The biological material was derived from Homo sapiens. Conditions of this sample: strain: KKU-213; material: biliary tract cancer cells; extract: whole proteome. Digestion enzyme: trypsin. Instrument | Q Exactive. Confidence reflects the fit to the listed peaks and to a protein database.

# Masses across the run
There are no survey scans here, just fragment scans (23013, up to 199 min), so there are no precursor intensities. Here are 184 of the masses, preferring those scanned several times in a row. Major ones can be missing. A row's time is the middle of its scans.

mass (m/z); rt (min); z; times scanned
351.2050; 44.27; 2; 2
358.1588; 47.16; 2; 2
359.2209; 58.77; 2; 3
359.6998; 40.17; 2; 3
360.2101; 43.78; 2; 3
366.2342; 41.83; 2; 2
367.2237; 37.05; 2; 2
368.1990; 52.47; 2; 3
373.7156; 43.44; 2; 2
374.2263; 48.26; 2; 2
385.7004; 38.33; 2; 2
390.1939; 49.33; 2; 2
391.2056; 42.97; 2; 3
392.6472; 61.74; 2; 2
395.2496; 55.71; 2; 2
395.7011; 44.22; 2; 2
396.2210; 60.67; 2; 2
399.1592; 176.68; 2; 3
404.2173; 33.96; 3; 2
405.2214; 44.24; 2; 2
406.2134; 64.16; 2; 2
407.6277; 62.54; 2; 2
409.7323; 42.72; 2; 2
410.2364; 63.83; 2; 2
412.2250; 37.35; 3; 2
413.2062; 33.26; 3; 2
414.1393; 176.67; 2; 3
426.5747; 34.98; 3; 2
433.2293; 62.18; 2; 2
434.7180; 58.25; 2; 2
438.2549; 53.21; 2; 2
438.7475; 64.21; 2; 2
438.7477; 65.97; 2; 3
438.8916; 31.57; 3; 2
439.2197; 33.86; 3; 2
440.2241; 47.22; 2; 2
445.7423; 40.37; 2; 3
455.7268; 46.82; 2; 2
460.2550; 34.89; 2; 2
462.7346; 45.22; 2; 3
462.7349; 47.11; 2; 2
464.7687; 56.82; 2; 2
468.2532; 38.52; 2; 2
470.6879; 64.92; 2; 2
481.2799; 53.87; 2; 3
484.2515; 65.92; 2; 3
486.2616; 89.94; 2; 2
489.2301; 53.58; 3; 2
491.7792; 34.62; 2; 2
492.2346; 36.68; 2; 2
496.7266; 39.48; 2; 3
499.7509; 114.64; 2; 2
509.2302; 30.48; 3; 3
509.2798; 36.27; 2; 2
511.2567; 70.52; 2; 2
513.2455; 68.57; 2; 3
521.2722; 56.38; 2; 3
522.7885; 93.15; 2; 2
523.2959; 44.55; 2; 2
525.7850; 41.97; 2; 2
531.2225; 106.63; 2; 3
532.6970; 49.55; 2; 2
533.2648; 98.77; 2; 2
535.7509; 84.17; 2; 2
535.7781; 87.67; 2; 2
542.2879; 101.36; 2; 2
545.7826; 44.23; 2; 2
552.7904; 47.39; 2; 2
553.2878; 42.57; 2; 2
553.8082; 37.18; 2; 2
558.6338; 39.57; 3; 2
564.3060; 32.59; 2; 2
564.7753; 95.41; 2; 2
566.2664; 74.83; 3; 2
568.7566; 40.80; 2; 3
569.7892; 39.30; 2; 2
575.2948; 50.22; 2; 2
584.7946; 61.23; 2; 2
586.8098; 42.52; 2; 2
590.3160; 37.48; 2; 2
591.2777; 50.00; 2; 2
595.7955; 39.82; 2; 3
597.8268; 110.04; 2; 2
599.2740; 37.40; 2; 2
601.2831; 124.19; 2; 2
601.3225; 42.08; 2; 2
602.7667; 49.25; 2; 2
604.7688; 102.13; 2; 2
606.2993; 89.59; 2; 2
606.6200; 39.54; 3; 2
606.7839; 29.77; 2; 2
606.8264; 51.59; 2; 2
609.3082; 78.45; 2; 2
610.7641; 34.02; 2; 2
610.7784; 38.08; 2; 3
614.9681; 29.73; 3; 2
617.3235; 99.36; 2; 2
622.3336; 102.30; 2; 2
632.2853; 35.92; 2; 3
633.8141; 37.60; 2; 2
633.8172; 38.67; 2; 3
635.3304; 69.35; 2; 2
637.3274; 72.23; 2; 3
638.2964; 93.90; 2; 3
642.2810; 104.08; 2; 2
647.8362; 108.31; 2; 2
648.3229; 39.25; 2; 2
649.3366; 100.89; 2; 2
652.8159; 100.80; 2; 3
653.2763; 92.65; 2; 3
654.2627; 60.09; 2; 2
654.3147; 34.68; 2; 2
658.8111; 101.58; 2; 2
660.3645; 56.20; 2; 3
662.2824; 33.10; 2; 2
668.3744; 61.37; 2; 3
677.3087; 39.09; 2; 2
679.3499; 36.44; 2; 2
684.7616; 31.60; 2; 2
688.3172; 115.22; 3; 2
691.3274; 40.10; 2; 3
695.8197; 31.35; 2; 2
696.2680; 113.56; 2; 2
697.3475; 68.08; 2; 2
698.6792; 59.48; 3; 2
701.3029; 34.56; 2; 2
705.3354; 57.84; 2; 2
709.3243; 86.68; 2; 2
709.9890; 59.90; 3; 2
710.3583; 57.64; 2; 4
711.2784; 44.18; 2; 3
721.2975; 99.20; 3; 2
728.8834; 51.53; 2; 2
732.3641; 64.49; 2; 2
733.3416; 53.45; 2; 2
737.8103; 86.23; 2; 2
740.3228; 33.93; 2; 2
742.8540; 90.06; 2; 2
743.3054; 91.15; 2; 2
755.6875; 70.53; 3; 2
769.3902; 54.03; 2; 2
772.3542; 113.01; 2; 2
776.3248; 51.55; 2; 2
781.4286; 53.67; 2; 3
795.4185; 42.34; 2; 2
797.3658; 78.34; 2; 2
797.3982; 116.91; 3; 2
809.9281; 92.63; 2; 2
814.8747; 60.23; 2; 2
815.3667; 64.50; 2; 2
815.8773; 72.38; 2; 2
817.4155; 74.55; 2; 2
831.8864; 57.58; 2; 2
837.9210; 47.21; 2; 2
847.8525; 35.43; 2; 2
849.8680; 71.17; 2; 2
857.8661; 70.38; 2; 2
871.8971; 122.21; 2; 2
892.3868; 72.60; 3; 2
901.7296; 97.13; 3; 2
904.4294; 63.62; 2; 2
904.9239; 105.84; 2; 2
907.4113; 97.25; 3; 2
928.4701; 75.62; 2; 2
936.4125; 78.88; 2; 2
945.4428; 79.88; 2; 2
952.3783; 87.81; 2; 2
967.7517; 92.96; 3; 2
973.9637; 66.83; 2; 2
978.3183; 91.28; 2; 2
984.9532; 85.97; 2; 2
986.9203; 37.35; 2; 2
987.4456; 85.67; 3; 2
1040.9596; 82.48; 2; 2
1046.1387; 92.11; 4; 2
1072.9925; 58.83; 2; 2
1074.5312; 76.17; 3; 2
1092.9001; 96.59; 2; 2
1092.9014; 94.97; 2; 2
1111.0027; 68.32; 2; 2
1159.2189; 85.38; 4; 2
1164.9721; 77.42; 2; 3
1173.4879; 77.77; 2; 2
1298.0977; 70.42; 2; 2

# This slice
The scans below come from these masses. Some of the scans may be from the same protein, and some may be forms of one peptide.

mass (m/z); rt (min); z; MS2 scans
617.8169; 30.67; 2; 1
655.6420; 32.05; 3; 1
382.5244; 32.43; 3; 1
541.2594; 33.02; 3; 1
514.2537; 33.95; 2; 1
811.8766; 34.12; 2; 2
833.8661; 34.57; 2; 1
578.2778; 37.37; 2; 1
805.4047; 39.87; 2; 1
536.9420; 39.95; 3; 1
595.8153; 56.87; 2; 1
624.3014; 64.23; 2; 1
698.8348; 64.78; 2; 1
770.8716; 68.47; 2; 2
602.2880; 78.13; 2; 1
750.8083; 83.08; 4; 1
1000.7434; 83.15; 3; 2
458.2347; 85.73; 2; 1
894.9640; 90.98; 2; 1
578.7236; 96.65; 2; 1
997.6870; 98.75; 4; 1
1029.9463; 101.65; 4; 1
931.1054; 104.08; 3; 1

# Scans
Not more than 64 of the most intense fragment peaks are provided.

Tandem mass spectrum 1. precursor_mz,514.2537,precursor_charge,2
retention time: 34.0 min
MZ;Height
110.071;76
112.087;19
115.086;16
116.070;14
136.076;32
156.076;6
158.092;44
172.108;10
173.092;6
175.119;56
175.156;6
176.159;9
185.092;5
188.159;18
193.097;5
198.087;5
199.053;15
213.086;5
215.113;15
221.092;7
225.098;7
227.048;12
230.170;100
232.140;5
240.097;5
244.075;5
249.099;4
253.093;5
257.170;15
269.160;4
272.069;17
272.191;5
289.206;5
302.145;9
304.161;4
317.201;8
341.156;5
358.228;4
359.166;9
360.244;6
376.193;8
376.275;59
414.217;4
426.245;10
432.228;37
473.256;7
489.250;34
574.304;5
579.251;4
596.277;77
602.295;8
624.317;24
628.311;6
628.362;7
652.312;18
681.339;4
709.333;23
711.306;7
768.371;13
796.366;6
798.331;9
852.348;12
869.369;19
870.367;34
Annotated peaks:
ion	m/z
y1 +R	175.119
y2 +G	232.140
y4 +GS	376.193
b3 +[+229.1629]-DGS	489.250
b4 +Y	652.312
b5 +G	709.333
b6 +S	796.366
y1-17	158.092
y2-17	215.113
y3-17	302.145
y4-17	359.166
a1	317.201
a4	624.317
a5	681.339
a6	768.371
imm. R-17	112.087
imm. Y	136.076
intact tag	230.170
Peptide call: [+229.1629]-DGSYGSGR
Match probability: 90%
Alternative assignments: [+229.1629]-DSGYGSGR [10%]
The peaks leave doubt about the order of one residue pair.

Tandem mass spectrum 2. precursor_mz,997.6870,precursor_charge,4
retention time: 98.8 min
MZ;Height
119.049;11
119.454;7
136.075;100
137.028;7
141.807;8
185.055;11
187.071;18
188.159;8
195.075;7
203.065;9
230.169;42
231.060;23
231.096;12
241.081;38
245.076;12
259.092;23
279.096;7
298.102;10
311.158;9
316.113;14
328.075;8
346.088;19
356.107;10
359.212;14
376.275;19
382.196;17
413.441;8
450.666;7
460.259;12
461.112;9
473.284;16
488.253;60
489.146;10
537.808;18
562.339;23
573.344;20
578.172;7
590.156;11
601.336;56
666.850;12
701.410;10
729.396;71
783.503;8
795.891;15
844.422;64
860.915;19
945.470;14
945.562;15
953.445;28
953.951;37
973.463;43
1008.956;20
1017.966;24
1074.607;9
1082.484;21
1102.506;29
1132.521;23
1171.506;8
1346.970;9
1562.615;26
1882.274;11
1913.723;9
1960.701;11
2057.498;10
Annotated peaks:
ion	m/z
y1 +K[+229.1629]	376.275
y3 +GE	562.339
y7	945.562
y7^2	473.284
y8 +E	1074.607
y8^2	537.808
y10^2 +EE	666.850
y12^2 +EE	795.891
y16^2	1017.966
y17^2 +E	1082.484
b1 +[+229.1629]-E	359.212
b5	844.422
b6 +E	973.463
y4-17	701.410
y16-18^2	1008.956
a6	945.470
internal EEG-18	298.102
internal EEG	316.113
internal DDD	346.088
internal DDDD	461.112
internal DEED	489.146
imm. Y	136.075
intact tag	230.169
Peptide call: [+229.1629]-EIQDEEDDDDYVEEGEEEEEEEEGGLRGEK[+229.1629]
Match probability: 90%

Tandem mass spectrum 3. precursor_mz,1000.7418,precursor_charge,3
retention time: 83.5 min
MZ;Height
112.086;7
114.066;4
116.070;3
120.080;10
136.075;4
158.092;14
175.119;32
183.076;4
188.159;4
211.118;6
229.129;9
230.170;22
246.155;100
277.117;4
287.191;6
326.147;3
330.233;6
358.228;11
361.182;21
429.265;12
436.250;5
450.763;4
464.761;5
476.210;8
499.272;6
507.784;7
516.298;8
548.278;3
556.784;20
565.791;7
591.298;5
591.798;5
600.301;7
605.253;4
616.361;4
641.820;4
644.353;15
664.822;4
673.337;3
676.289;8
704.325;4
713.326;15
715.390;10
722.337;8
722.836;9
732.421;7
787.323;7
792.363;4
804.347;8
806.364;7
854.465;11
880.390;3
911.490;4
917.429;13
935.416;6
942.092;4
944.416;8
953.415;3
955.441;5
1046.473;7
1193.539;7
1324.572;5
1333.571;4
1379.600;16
Annotated peaks:
ion	m/z
y1 +R	175.119
y2 +A	246.155
y3 +D	361.182
y4 +D	476.210
y5 +E	605.253
y6 +A	676.289
y7 +Q	804.347
y8 +I	917.429
y9 +E	1046.473
y10 +F	1193.539
y12 +GE	1379.600
b1 +[+229.1629]-G	287.191
b2 +A	358.228
b3 +A	429.265
b4 +S	516.298
b5 +Q	644.353
b6 +A	715.390
b7^2 +R	436.250
b8^2 +G	464.761
y1-17	158.092
y2-17	229.129
y7-17	787.323
b7-17	854.465
b8-17	911.490
b9-98^2	499.272
b10-98^2	556.784
a2	330.233
a5	616.361
internal EF	277.117
imm. R-17	112.086
imm. F	120.080
intact tag	230.170
Peptide call: [+229.1629]-GAASQARGS[+79.9663]DS[+79.9663]EDGEFEIQAEDDAR
Match probability: 99%

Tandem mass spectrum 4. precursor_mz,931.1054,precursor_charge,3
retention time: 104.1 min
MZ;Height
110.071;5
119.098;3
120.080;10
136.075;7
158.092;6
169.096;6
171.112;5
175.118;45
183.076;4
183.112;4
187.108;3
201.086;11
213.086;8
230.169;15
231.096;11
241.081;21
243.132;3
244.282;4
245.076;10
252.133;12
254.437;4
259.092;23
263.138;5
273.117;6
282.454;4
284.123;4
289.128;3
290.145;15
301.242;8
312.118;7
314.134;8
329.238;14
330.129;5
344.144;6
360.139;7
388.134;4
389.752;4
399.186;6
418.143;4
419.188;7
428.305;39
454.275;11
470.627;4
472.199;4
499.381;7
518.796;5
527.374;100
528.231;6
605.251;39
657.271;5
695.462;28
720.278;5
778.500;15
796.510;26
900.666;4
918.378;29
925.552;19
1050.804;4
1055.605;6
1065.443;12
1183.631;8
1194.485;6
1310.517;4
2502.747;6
Annotated peaks:
ion	m/z
y1 +R	175.118
y2 +D	290.145
y3 +E	419.188
y5 +GE	605.251
y6 +D	720.278
y8 +PT	918.378
y9 +F	1065.443
y10 +E	1194.485
b1 +[+229.1629]-V	329.238
b2 +V	428.305
b3 +V	527.374
b5 +PA	695.462
b6 +T	796.510
b7 +E	925.552
b9 +EE	1183.631
y1-17	158.092
y2-17	273.117
b6-18	778.500
a1	301.242
a3	499.381
internal PA	169.096
internal EA-18	183.076
internal EA	201.086
internal TE-18	213.086
internal TE	231.096
internal EE-18	241.081
internal DE	245.076
internal EE	259.092
internal EEA-18	312.118
internal PTD	314.134
internal EEA	330.129
internal EVD	344.144
internal TEE	360.139
internal EEE	388.134
internal PATE	399.186
internal PATEE	528.231
internal PATEEE	657.271
imm. F	120.080
intact tag	230.169
Peptide call: [+229.1629]-VVVPATEEEAEVDEFPTDGEEDR
Match probability: 99%

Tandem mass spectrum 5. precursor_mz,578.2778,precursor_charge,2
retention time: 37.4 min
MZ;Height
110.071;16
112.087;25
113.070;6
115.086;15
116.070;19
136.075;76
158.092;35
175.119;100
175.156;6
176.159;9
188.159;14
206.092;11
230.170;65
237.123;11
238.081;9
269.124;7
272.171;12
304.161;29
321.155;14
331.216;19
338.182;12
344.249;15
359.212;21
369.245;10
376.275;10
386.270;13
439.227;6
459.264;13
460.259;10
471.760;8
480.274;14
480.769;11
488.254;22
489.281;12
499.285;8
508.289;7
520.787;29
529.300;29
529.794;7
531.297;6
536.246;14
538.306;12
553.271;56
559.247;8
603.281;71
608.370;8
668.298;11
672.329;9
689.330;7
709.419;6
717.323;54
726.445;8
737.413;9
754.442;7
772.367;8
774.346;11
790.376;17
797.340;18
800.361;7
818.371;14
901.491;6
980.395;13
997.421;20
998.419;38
Annotated peaks:
ion	m/z
y1 +R	175.119
y2 +Y	338.182
y3 +T	439.227
y4 +N	553.271
y5 +D	668.298
y6 +E	797.340
b1 +[+229.1629]-E	359.212
b2 +E	488.254
b3 +D	603.281
b4 +N	717.323
b5 +T	818.371
y1-17	158.092
y2-17	321.155
y4-17	536.246
b5-18	800.361
a1	331.216
a2	460.259
a4	689.330
a5	790.376
imm. R-17	112.087
imm. Y	136.075
intact tag	230.170
Peptide call: [+229.1629]-EEDNTYR
Match probability: 99%

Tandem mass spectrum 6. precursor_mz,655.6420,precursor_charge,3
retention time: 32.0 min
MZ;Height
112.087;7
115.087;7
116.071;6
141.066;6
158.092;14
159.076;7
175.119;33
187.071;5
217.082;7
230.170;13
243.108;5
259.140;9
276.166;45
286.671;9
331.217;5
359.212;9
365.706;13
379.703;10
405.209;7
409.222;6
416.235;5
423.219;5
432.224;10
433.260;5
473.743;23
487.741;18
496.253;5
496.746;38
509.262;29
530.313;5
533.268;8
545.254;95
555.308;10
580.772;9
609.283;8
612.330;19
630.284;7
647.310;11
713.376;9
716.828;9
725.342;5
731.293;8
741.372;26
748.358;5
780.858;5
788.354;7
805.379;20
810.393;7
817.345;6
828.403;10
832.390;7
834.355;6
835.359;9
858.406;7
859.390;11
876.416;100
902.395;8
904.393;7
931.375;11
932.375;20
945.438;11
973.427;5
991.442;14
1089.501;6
Annotated peaks:
ion	m/z
y1 +R	175.119
y2 +T	276.166
y3 +E	405.209
y4 +Q	533.268
y5 +N	647.310
y6 +T	748.358
y7 +G	805.379
y8 +A	876.416
y9 +N[+0.9840]	991.442
b1 +[+229.1629]-E	359.212
b2 +G	416.235
b3^2 +R	286.671
b5^2 +GE	379.703
b6^2 +S	423.219
b7^2 +E	487.741
b8 +N[+0.9840]	1089.501
b8^2	545.254
b9^2 +A	580.772
b10^2 +G	609.283
b12^2 +TN	716.828
b13^2 +Q	780.858
y1-17	158.092
y2-17	259.140
y5-17	630.284
y7-17	788.354
y8-18	858.406
y8-17	859.390
y9-18	973.427
b3-17	555.308
b4-17	612.330
b5-17	741.372
b6-17	828.403
a1	331.217
internal GT-18	141.066
internal GT	159.076
internal GE	187.071
internal ES	217.082
internal NQ	243.108
imm. R-17	112.087
intact tag	230.170
Peptide call: [+229.1629]-EGRGESEN[+0.9840]AGTNQETR
Match probability: 99%

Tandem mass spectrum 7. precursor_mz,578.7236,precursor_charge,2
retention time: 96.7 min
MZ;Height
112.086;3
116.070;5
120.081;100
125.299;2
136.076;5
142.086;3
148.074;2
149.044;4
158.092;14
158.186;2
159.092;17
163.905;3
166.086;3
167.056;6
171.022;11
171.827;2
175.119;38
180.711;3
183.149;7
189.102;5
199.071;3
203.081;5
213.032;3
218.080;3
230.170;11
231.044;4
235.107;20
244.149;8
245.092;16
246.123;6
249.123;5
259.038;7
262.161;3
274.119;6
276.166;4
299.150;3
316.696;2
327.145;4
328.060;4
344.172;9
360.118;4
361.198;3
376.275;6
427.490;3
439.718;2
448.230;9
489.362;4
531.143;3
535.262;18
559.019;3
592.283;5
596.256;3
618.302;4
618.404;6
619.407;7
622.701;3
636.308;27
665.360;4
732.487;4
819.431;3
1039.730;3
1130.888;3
Annotated peaks: no assignments
Peptide call: no confident match

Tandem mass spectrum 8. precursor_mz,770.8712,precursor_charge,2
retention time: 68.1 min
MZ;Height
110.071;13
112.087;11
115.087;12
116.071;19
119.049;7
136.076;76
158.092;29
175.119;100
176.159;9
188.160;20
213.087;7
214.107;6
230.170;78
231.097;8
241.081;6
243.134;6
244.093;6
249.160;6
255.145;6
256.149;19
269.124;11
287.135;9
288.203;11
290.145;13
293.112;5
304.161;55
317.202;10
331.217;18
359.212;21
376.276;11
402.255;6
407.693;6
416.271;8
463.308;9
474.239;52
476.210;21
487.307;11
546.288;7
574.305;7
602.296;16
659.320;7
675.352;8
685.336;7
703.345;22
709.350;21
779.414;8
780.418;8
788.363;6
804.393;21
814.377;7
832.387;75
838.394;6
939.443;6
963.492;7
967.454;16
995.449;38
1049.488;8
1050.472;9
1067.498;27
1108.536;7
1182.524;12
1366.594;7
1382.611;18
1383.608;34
Annotated peaks:
ion	m/z
y1 +R	175.119
y2 +E	304.161
y4 +LE	546.288
y5 +Y	709.350
y6 +E	838.394
y7 +T	939.443
y8 +Q	1067.498
y9 +D	1182.524
b1 +[+229.1629]-E	359.212
b2 +D	474.239
b3 +Q	602.296
b4 +T	703.345
b5 +E	832.387
b6 +Y	995.449
b7 +L	1108.536
y1-17	158.092
y2-17	287.135
y8-18	1049.488
y8-17	1050.472
b4-18	685.336
b5-18	814.377
a1	331.217
a3	574.305
a4	675.352
a5	804.393
a6	967.454
internal TE-18	213.087
internal TE	231.097
internal LE	243.134
internal DQ	244.093
internal EY	293.112
imm. R-17	112.087
imm. Y	136.076
intact tag	230.170
Peptide call: [+229.1629]-EDQTEYLEER
Match probability: 99%

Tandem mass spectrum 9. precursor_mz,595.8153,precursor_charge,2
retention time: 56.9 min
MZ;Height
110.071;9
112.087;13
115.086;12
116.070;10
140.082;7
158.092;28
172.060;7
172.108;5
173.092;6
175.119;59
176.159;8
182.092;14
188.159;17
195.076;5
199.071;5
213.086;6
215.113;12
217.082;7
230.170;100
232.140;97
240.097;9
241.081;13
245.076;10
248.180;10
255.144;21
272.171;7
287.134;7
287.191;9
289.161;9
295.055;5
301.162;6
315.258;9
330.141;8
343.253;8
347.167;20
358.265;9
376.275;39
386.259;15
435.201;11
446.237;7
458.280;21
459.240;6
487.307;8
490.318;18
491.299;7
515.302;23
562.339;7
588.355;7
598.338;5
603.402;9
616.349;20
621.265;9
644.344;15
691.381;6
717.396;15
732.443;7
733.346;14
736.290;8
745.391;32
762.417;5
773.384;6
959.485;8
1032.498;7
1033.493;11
Annotated peaks:
ion	m/z
y1 +R	175.119
y2 +G	232.140
y3 +N[+0.9840]	347.167
y4 +V	446.237
y7 +GTE	733.346
b1 +[+229.1629]-L	343.253
b2 +D	458.280
b3 +G	515.302
b4 +T	616.349
b5 +E	745.391
b7 +VN[+0.9840]	959.485
y1-17	158.092
y2-17	215.113
y3-17	330.141
b4-18	598.338
a1	315.258
a3	487.307
a4	588.355
a5	717.396
imm. R-17	112.087
intact tag	230.170
Peptide call: [+229.1629]-LDGTEVN[+0.9840]GR
Match probability: 99%

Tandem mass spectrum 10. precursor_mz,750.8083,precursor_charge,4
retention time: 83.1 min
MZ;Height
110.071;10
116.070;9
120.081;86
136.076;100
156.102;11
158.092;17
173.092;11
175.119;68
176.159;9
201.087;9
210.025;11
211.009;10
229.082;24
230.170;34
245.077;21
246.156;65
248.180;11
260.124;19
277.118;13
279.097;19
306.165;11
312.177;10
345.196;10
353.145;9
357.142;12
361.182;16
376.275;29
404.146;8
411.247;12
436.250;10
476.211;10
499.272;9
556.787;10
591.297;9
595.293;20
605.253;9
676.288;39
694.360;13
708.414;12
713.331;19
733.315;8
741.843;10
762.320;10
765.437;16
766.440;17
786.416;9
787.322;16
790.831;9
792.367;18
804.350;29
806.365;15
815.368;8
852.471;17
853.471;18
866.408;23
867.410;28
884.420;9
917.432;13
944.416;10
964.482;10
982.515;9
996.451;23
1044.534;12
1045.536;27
The same neutral mass as scan 3, in a different charge state and at about the same time. Shared peaks include that scan's y1, y2, y3, y4, y5, y6, y7 and y8.
Annotated peaks:
ion	m/z
y1 +R	175.119
y2 +A	246.156
y3 +D	361.182
y4 +D	476.211
y5 +E	605.253
y6 +A	676.288
y7 +Q	804.350
y8 +I	917.432
b7^2	436.250
y1-17	158.092
y7-17	787.322
b9-98^2	499.272
b10-98^2	556.787
b13-98^2	762.320
b14-98^2	790.831
imm. F	120.081
intact tag	230.170
Peptide call: [+229.1629]-GAASQARGS[+79.9663]DS[+79.9663]EDGEFEIQAEDDAR
Match probability: 55%
Alternative assignments: [+229.1629]-GAAS[+79.9663]QARGSDS[+79.9663]EDGEFEIQAEDDAR [40%]
The site of the modification is ambiguous.

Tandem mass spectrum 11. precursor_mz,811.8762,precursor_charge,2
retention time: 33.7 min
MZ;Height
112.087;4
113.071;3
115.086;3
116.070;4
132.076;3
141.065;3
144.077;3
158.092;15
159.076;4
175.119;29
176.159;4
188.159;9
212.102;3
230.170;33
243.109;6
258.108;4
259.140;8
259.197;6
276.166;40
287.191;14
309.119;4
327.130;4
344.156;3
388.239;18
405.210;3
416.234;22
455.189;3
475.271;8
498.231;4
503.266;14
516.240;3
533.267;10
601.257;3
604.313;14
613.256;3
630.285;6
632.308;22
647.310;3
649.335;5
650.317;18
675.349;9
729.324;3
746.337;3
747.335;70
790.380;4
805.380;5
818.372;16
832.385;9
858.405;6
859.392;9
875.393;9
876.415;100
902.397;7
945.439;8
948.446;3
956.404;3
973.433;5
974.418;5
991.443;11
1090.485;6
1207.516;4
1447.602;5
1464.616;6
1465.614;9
Against scan 6, the neutral mass is about 342.17 Da lighter. Recurring here: that scan's y1, y2, y3, y4, y5, y7, y8 and y9. Moved by the same mass: scan 6's b8 to 747.335 (b5 here).
Annotated peaks:
ion	m/z
y1 +R	175.119
y2 +T	276.166
y3 +E	405.210
y4 +Q	533.267
y5 +N	647.310
y7 +GT	805.380
y8 +A	876.415
y9 +N[+0.9840]	991.443
y11 +SE	1207.516
b1 +[+229.1629]-G	287.191
b2 +E	416.234
b3 +S	503.266
b4 +E	632.308
b5 +N[+0.9840]	747.335
b6 +A	818.372
b7 +G	875.393
b9 +TN	1090.485
y1-17	158.092
y2-17	259.140
y4-17	516.240
y5-17	630.285
y8-18	858.405
y8-17	859.392
y9-18	973.433
y9-17	974.418
b5-18	729.324
a1	259.197
a2	388.239
a3	475.271
a4	604.313
a6	790.380
internal GT-18	141.065
internal GT	159.076
internal NQ	243.109
internal QE	258.108
internal TNQ	344.156
imm. R-17	112.087
intact tag	230.170
Peptide call: [+229.1629]-GESEN[+0.9840]AGTNQETR
Match probability: 99%

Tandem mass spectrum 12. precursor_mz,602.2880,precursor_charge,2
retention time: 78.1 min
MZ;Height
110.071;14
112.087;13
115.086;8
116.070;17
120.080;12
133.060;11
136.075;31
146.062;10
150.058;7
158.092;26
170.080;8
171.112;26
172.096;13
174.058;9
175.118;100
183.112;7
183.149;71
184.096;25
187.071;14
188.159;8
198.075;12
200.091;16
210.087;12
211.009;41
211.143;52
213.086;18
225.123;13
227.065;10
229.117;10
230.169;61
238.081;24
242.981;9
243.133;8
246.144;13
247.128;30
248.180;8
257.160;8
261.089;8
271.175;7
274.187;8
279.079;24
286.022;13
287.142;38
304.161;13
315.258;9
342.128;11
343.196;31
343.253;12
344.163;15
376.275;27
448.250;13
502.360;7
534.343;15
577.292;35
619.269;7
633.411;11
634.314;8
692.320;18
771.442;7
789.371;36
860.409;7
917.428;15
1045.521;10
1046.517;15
Annotated peaks:
ion	m/z
y1 +R	175.118
y2 +V	274.187
y4 +SS	448.250
y5 +E	577.292
y6 +D	692.320
y7 +P	789.371
y8 +A	860.409
y9 +G	917.428
b1 +[+42.0106]-M	174.058
b2 +L	287.142
b3 +G	344.163
y1-17	158.092
y2-17	257.160
a1	146.062
internal PDE	342.128
imm. R-17	112.087
Peptide call: [+42.0106]-MLGAPDESSVR
Match probability: 99%

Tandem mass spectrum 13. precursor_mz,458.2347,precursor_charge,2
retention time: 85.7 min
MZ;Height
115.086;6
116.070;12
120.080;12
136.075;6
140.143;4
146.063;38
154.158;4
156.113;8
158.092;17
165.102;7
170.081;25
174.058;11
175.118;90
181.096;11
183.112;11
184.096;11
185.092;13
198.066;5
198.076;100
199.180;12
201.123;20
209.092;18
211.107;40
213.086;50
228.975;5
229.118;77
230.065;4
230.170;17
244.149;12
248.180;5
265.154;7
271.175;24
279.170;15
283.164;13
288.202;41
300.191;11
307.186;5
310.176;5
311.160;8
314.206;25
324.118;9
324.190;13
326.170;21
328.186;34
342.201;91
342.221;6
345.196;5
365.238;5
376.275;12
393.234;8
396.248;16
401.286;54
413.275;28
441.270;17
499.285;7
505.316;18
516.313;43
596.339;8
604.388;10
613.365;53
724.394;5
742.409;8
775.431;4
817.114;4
Annotated peaks:
ion	m/z
y1 +R	175.118
y2 +I	288.202
y3 +I	401.286
y4 +D	516.313
y5 +P	613.365
y5^2	307.186
y6 +E	742.409
b1 +[+42.0106]-M	174.058
y1-17	158.092
y2-17	271.175
y4-17	499.285
y5-17	596.339
y6-18	724.394
a1	146.063
internal PDI	326.170
internal DII	342.201
Peptide call: [+42.0106]-MEPDIIR
Match probability: 99%

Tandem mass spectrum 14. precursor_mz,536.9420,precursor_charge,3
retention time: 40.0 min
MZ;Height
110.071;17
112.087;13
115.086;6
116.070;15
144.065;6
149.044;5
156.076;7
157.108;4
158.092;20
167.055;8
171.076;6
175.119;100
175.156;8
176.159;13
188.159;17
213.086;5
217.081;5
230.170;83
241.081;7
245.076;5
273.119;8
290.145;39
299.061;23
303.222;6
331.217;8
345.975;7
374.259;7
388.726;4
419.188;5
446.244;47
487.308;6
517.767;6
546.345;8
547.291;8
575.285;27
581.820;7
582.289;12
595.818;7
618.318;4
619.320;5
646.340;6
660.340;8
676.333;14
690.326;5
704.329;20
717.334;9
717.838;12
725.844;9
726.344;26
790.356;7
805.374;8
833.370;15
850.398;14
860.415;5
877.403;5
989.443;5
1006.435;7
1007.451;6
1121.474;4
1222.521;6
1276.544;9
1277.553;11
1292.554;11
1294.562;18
Annotated peaks:
ion	m/z
y1 +R	175.119
y2 +D	290.145
y3 +E	419.188
y4^2 +K[+229.1629]	388.726
y6^2 +EE	517.767
y7^2 +E	582.289
b1 +[+229.1629]-T	331.217
b2 +D	446.244
b3 +E	575.285
b4 +E	704.329
b5 +E	833.370
b6^2 +K[+229.1629]	595.818
b7^2 +E	660.340
y1-18	157.108
y1-17	158.092
y2-17	273.119
a1	303.222
a3	547.291
a4	676.333
a5	805.374
internal DE-28	217.081
internal DE	245.076
internal EK[+229.1629]	487.308
imm. R-17	112.087
intact tag	230.170
Peptide call: [+229.1629]-TDEEEK[+229.1629]EDR
Match probability: 99%

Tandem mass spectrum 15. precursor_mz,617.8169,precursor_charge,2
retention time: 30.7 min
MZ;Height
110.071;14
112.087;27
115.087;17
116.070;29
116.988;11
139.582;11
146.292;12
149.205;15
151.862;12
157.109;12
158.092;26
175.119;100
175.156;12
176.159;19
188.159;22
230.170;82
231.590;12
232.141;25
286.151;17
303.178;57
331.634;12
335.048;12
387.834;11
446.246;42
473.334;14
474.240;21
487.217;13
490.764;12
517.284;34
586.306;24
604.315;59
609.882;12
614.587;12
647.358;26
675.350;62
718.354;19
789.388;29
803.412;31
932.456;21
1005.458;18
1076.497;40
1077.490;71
Annotated peaks:
ion	m/z
y1 +R	175.119
y2 +Q	303.178
y6	718.354
y7 +A	789.388
b2 +[+229.1629]-SE	446.246
b3 +A	517.284
b4 +S	604.315
b5 +A	675.350
b6 +Q	803.412
b7 +E	932.456
y1-18	157.109
y1-17	158.092
y2-17	286.151
b4-18	586.306
a5	647.358
imm. R-17	112.087
intact tag	230.170
Peptide call: [+229.1629]-SEASAQEQR
Match probability: 99%

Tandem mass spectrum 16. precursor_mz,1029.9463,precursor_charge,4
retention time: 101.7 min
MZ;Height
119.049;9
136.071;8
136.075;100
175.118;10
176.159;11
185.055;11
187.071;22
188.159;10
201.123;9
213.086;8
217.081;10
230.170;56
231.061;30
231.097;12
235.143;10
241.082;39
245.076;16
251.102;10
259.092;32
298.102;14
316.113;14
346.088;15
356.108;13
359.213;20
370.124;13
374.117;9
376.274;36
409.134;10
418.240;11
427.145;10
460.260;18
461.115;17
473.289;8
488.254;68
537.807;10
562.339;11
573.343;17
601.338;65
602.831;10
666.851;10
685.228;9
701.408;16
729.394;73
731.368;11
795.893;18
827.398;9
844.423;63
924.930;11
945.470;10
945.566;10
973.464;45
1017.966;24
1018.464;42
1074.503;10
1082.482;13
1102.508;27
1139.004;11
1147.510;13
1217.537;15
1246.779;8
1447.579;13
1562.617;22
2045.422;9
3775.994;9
Compared with scan 2, the neutral mass is about 129.04 Da heavier. Recurring here: scan 2's y3, y7, y7^2, y8^2, y10^2, y12^2, y16^2 and y17^2. Moved by the same mass: that scan's b5 to 973.464 (b6 here), b6 to 1102.508 (b7 here).
Annotated peaks:
ion	m/z
y1 +K[+229.1629]	376.274
y3 +GE	562.339
y7	945.566
y7^2	473.289
y8^2 +E	537.807
y10^2 +EE	666.851
y11^2 +E	731.368
y12^2 +E	795.893
y14^2 +EE	924.930
y16^2 +GE	1017.966
y17^2 +E	1082.482
b1 +[+229.1629]-E	359.213
b2 +E	488.254
b3 +I	601.338
b4 +Q	729.394
b5 +D	844.423
b6 +E	973.464
b7 +E	1102.508
b8 +D	1217.537
b10 +DD	1447.579
b11 +D	1562.617
y4-17	701.408
b5-17	827.398
a2	460.260
a3	573.343
a6	945.470
internal EG	187.071
internal DE-28	217.081
internal DD	231.061
internal EE-28	231.097
internal EE-18	241.082
internal DE	245.076
internal EE	259.092
internal EEG-18	298.102
internal EEG	316.113
internal DDD	346.088
internal DEE-18	356.108
internal DEE	374.117
internal DDDD	461.115
imm. Y	136.075
intact tag	230.170
y16^2 isotope	1018.464
Peptide call: [+229.1629]-EEIQDEEDDDDYVEEGEEEEEEEEGGLRGEK[+229.1629]
Match probability: 99%

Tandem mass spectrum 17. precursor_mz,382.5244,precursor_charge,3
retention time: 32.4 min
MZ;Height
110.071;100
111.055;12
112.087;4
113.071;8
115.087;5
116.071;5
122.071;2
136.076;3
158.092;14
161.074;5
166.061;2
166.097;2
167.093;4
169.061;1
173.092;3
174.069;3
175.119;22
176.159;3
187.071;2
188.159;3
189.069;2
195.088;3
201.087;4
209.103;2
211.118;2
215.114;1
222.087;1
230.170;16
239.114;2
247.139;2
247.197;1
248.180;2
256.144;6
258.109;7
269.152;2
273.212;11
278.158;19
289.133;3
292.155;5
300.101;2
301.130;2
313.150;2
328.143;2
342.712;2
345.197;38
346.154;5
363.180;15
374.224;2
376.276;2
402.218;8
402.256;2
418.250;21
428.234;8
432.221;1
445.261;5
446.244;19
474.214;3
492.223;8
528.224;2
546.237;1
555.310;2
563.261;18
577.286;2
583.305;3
Annotated peaks:
ion	m/z
y1 +R	175.119
y3 +GM	363.180
y4 +E	492.223
y5 +A	563.261
b1 +[+229.1629]-D	345.197
b2 +T	446.244
b3 +H	583.305
b3^2	292.155
y1-17	158.092
y2-17	289.133
y3-17	346.154
y4-18	474.214
y5-17	546.237
b2-18	428.234
a2	418.250
a3	555.310
internal GM-28	161.074
internal EG-18	169.061
internal AE-28	173.092
internal EG	187.071
internal GM	189.069
internal AE	201.087
internal HA	209.103
internal TH-28	211.118
internal TH	239.114
internal AEG	258.109
imm. H	110.071
imm. R-17	112.087
intact tag	230.170
Peptide call: [+229.1629]-DTHAEGMR
Match probability: 99%

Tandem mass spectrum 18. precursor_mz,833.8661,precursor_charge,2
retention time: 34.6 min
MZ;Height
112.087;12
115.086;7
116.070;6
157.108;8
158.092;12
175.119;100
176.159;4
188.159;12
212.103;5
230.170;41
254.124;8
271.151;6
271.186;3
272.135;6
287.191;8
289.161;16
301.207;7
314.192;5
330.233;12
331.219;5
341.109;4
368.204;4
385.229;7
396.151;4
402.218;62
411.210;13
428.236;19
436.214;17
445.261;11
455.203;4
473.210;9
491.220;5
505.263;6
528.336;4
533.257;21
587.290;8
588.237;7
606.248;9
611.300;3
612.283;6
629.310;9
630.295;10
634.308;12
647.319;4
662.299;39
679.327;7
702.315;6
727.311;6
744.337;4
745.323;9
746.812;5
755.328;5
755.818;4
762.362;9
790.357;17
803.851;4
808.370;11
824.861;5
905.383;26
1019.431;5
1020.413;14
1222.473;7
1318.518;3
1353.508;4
Annotated peaks:
ion	m/z
y1 +R	175.119
y2 +R	331.219
y3 +N	445.261
y5 +SD	647.319
b1 +[+229.1629]-G	287.191
b2 +D	402.218
b3 +M	533.257
b4 +E	662.299
b5 +Q	790.357
b6 +N[+0.9840]	905.383
b7 +D	1020.413
b9 +SD	1222.473
b11^2 +NR	746.812
y1-18	157.108
y1-17	158.092
y2-17	314.192
y3-17	428.236
y5-18	629.310
y5-17	630.295
y6-18	744.337
y6-17	745.323
a3	505.263
a4	634.308
a5	762.362
prec-18^2	824.861
internal NR	271.151
internal SDNR	473.210
imm. R-17	112.087
intact tag	230.170
Peptide call: [+229.1629]-GDMEQN[+0.9840]DSDNRR
Match probability: 99%

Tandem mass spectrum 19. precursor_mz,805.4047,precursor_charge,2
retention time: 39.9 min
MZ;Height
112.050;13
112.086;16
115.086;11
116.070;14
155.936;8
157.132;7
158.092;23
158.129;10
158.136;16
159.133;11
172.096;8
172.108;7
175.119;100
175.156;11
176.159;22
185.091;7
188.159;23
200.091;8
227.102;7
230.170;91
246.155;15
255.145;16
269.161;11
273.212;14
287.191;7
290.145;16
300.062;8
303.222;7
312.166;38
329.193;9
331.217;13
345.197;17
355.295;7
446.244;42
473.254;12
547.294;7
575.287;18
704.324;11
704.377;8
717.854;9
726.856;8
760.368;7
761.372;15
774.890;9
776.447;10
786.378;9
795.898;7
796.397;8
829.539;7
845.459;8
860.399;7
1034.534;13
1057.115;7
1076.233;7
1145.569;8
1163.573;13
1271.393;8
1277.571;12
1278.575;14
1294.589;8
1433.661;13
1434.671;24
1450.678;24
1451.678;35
Annotated peaks:
ion	m/z
y1 +R	175.119
y2 +D	290.145
y4 +K[+229.1629]E	776.447
y6 +EE	1034.534
y7 +E	1163.573
b1 +[+229.1629]-T	331.217
b2 +D	446.244
b3 +E	575.287
b4 +E	704.324
b8^2	717.854
y1-17	158.092
y7-18	1145.569
a1	303.222
a3	547.294
prec-18^2	795.898
prec-17^2	796.397
imm. R-17	112.086
intact tag	230.170
Peptide call: [+229.1629]-TDEEEK[+229.1629]EDR picked at isotope +1
Match probability: 90%

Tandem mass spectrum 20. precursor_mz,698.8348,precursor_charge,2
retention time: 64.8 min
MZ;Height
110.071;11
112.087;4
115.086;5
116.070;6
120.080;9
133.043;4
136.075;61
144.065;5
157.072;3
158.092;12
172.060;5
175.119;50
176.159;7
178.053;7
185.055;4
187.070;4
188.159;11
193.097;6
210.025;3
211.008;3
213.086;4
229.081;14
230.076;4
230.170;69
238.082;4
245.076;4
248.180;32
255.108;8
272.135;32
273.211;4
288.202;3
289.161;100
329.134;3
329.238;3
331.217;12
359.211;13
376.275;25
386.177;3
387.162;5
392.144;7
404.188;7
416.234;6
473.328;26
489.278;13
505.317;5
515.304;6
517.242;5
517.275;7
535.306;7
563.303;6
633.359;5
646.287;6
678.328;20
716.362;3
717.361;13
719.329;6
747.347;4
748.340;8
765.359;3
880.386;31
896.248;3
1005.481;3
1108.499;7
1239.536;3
Annotated peaks:
ion	m/z
y1 +R	175.119
y2 +N	289.161
y3 +N[+0.9840]	404.188
y4 +I	517.275
y6 +SD	719.329
b1 +[+229.1629]-E	359.211
b2 +G	416.234
b3 +F	563.303
b4 +D	678.328
b5 +S	765.359
b6 +D	880.386
b8 +IN[+0.9840]	1108.499
y1-17	158.092
y2-17	272.135
y3-18	386.177
y3-17	387.162
b5-18	747.347
a1	331.217
a3	535.306
internal N[+0.9840]N	230.076
imm. R-17	112.087
imm. F	120.080
intact tag	230.170
Peptide call: [+229.1629]-EGFDSDIN[+0.9840]NR
Match probability: 90%

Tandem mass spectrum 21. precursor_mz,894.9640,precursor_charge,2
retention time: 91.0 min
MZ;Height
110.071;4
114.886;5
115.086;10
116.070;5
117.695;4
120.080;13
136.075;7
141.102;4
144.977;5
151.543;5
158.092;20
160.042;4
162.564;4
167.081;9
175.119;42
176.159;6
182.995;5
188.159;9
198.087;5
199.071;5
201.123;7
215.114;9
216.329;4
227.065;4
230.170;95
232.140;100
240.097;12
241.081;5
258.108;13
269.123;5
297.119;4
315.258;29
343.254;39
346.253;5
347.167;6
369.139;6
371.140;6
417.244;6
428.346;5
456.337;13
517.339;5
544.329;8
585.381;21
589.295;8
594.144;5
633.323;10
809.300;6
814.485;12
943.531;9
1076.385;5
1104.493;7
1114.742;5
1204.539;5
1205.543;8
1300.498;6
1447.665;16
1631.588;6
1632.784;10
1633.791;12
Annotated peaks:
ion	m/z
y1 +R	175.119
y2 +G	232.140
y3 +D	347.167
y5 +IE	589.295
y10	1204.539
b1 +[+229.1629]-L	343.254
b2 +L	456.337
b3 +E	585.381
b5 +TQ	814.485
b6 +E	943.531
y1-17	158.092
y2-17	215.114
a1	315.258
a2	428.346
internal QE-18	240.097
internal QE	258.108
intact tag	230.170
Peptide call: [+229.1629]-LLETQEQEIEDGR
Match probability: 99%

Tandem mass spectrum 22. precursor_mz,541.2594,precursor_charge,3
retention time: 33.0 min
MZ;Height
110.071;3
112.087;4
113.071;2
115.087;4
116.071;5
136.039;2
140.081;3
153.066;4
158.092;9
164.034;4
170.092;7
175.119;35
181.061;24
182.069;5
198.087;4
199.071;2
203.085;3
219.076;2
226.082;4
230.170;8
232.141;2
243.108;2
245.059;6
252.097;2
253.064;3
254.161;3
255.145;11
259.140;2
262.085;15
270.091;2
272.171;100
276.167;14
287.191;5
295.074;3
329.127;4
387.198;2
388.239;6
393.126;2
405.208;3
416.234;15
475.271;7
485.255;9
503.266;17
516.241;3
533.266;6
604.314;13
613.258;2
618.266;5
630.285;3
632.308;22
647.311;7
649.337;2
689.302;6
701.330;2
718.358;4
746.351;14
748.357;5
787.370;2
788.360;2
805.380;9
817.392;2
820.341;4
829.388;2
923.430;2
Relative to scan 11, the neutral mass is about 0.98 Da lighter. The peaks in common include scan 11's b3, b4, y1, y2, y3, y4, y5 and y7. Moved by the same mass: that scan's b5 to 746.351, b6 to 817.392.
Annotated peaks:
ion	m/z
y1 +R	175.119
y2 +T	276.167
y3 +E	405.208
y4 +Q	533.266
y5 +N	647.311
y6 +T	748.357
y7 +G	805.380
b1 +[+229.1629]-G	287.191
b2 +E	416.234
b3 +S	503.266
b4 +E	632.308
b5 +N	746.351
b6 +A	817.392
y1-17	158.092
y2-17	259.140
y3-18	387.198
y4-17	516.241
y5-17	630.285
y7-18	787.370
y7-17	788.360
b3-18	485.255
a2	388.239
a3	475.271
a4	604.314
a5	718.358
internal NQ	243.108
imm. R-17	112.087
intact tag	230.170
Peptide call: [+229.1629]-GESENAGTNQETR
Match probability: 99%

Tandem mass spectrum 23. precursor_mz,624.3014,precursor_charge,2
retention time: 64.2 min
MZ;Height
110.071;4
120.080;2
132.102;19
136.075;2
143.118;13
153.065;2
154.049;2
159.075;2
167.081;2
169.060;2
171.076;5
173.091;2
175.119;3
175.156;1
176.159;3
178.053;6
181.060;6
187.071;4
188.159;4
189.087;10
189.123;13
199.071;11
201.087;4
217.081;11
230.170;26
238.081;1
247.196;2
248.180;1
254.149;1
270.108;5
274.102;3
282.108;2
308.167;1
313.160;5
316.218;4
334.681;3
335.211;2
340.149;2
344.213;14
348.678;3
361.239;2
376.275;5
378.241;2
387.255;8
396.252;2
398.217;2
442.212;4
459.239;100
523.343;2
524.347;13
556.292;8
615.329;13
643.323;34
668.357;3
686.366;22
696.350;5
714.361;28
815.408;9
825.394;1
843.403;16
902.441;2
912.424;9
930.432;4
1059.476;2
Annotated peaks:
ion	m/z
y1 +L	132.102
y2 +G	189.123
b1 +[+229.1629]-N	344.213
b2 +D	459.239
b3 +P	556.292
b4 +S	643.323
b5 +A	714.361
b6 +E	843.403
b7 +S	930.432
b8 +E	1059.476
b2-17	442.212
b5-18	696.350
b6-18	825.394
b7-18	912.424
a1	316.218
a4	615.329
a5	686.366
a6	815.408
a7	902.441
internal SA	159.075
internal EG-18	169.060
internal AE-28	173.091
internal EG	187.071
internal ES-28	189.087
internal ES-18	199.071
internal AE	201.087
internal ES	217.081
internal SEG	274.102
intact tag	230.170
Peptide call: [+229.1629]-NDPSAESEGL
Match probability: 99%

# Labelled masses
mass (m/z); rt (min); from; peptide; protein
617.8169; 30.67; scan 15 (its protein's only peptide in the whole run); [+229.1629]-SEASAQEQR; MRM3 (rests on one peptide)
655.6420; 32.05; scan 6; [+229.1629]-EGRGESEN[+0.9840]AGTNQETR; SRSF4
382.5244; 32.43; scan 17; [+229.1629]-DTHAEGMR; KIF15
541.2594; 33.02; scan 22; [+229.1629]-GESENAGTNQETR; SRSF4
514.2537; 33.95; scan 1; [+229.1629]-DGSYGSGR; SRSF4
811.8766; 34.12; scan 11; [+229.1629]-GESEN[+0.9840]AGTNQETR; SRSF4
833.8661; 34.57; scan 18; [+229.1629]-GDMEQN[+0.9840]DSDNRR; G3BP2
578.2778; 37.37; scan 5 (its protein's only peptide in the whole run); [+229.1629]-EEDNTYR; AP1G1 (rests on one peptide)
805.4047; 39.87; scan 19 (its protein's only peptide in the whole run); [+229.1629]-TDEEEK[+229.1629]EDR picked at isotope +1; DDX19A (or a close relative) (rests on one peptide)
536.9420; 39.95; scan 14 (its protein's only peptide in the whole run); [+229.1629]-TDEEEK[+229.1629]EDR; DDX19A (or a close relative) (rests on one peptide)
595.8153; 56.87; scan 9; [+229.1629]-LDGTEVN[+0.9840]GR; SRSF4
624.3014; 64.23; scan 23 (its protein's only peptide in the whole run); [+229.1629]-NDPSAESEGL; MMAB (rests on one peptide)
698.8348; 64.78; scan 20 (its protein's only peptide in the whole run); [+229.1629]-EGFDSDIN[+0.9840]NR; ELP5 (rests on one peptide)
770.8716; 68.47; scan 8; [+229.1629]-EDQTEYLEER; HSP90AA1 (or a close relative)
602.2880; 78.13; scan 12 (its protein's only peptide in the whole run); [+42.0106]-MLGAPDESSVR; KIF21A (rests on one peptide)
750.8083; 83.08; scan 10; [+229.1629]-GAASQARGS[+79.9663]DS[+79.9663]EDGEFEIQAEDDAR (site uncertain); DDX54 (or a close relative)
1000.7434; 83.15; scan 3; [+229.1629]-GAASQARGS[+79.9663]DS[+79.9663]EDGEFEIQAEDDAR; DDX54 (or a close relative)
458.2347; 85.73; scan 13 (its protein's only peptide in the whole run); [+42.0106]-MEPDIIR; AFTPH (rests on one peptide)
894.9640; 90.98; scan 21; [+229.1629]-LLETQEQEIEDGR; KIF15
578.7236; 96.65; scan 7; unassigned; -
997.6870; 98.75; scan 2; [+229.1629]-EIQDEEDDDDYVEEGEEEEEEEEGGLRGEK[+229.1629]; ANP32E
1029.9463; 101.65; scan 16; [+229.1629]-EEIQDEEDDDDYVEEGEEEEEEEEGGLRGEK[+229.1629]; ANP32E
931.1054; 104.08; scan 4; [+229.1629]-VVVPATEEEAEVDEFPTDGEEDR; a variant or close relative of PES1

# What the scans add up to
- Scans 1, 6, 9, 11 and 22: 4 peptides of Serine/arginine-rich splicing factor 4 (SRSF4, Q08170). These scans cover residues 76-83, 160-168 and 426-441 of its 494 residues.
- Scans 2 and 16: 2 peptides of Acidic leucine-rich nuclear phosphoprotein 32 family member E (ANP32E, Q9BTT0). These scans cover residues 224-254 of its 268 residues.
- Scans 17 and 21: 2 peptides of Kinesin-like protein KIF15 (KIF15, Q9NS87). These scans cover residues 274-281 and 1155-1167 of its 1388 residues.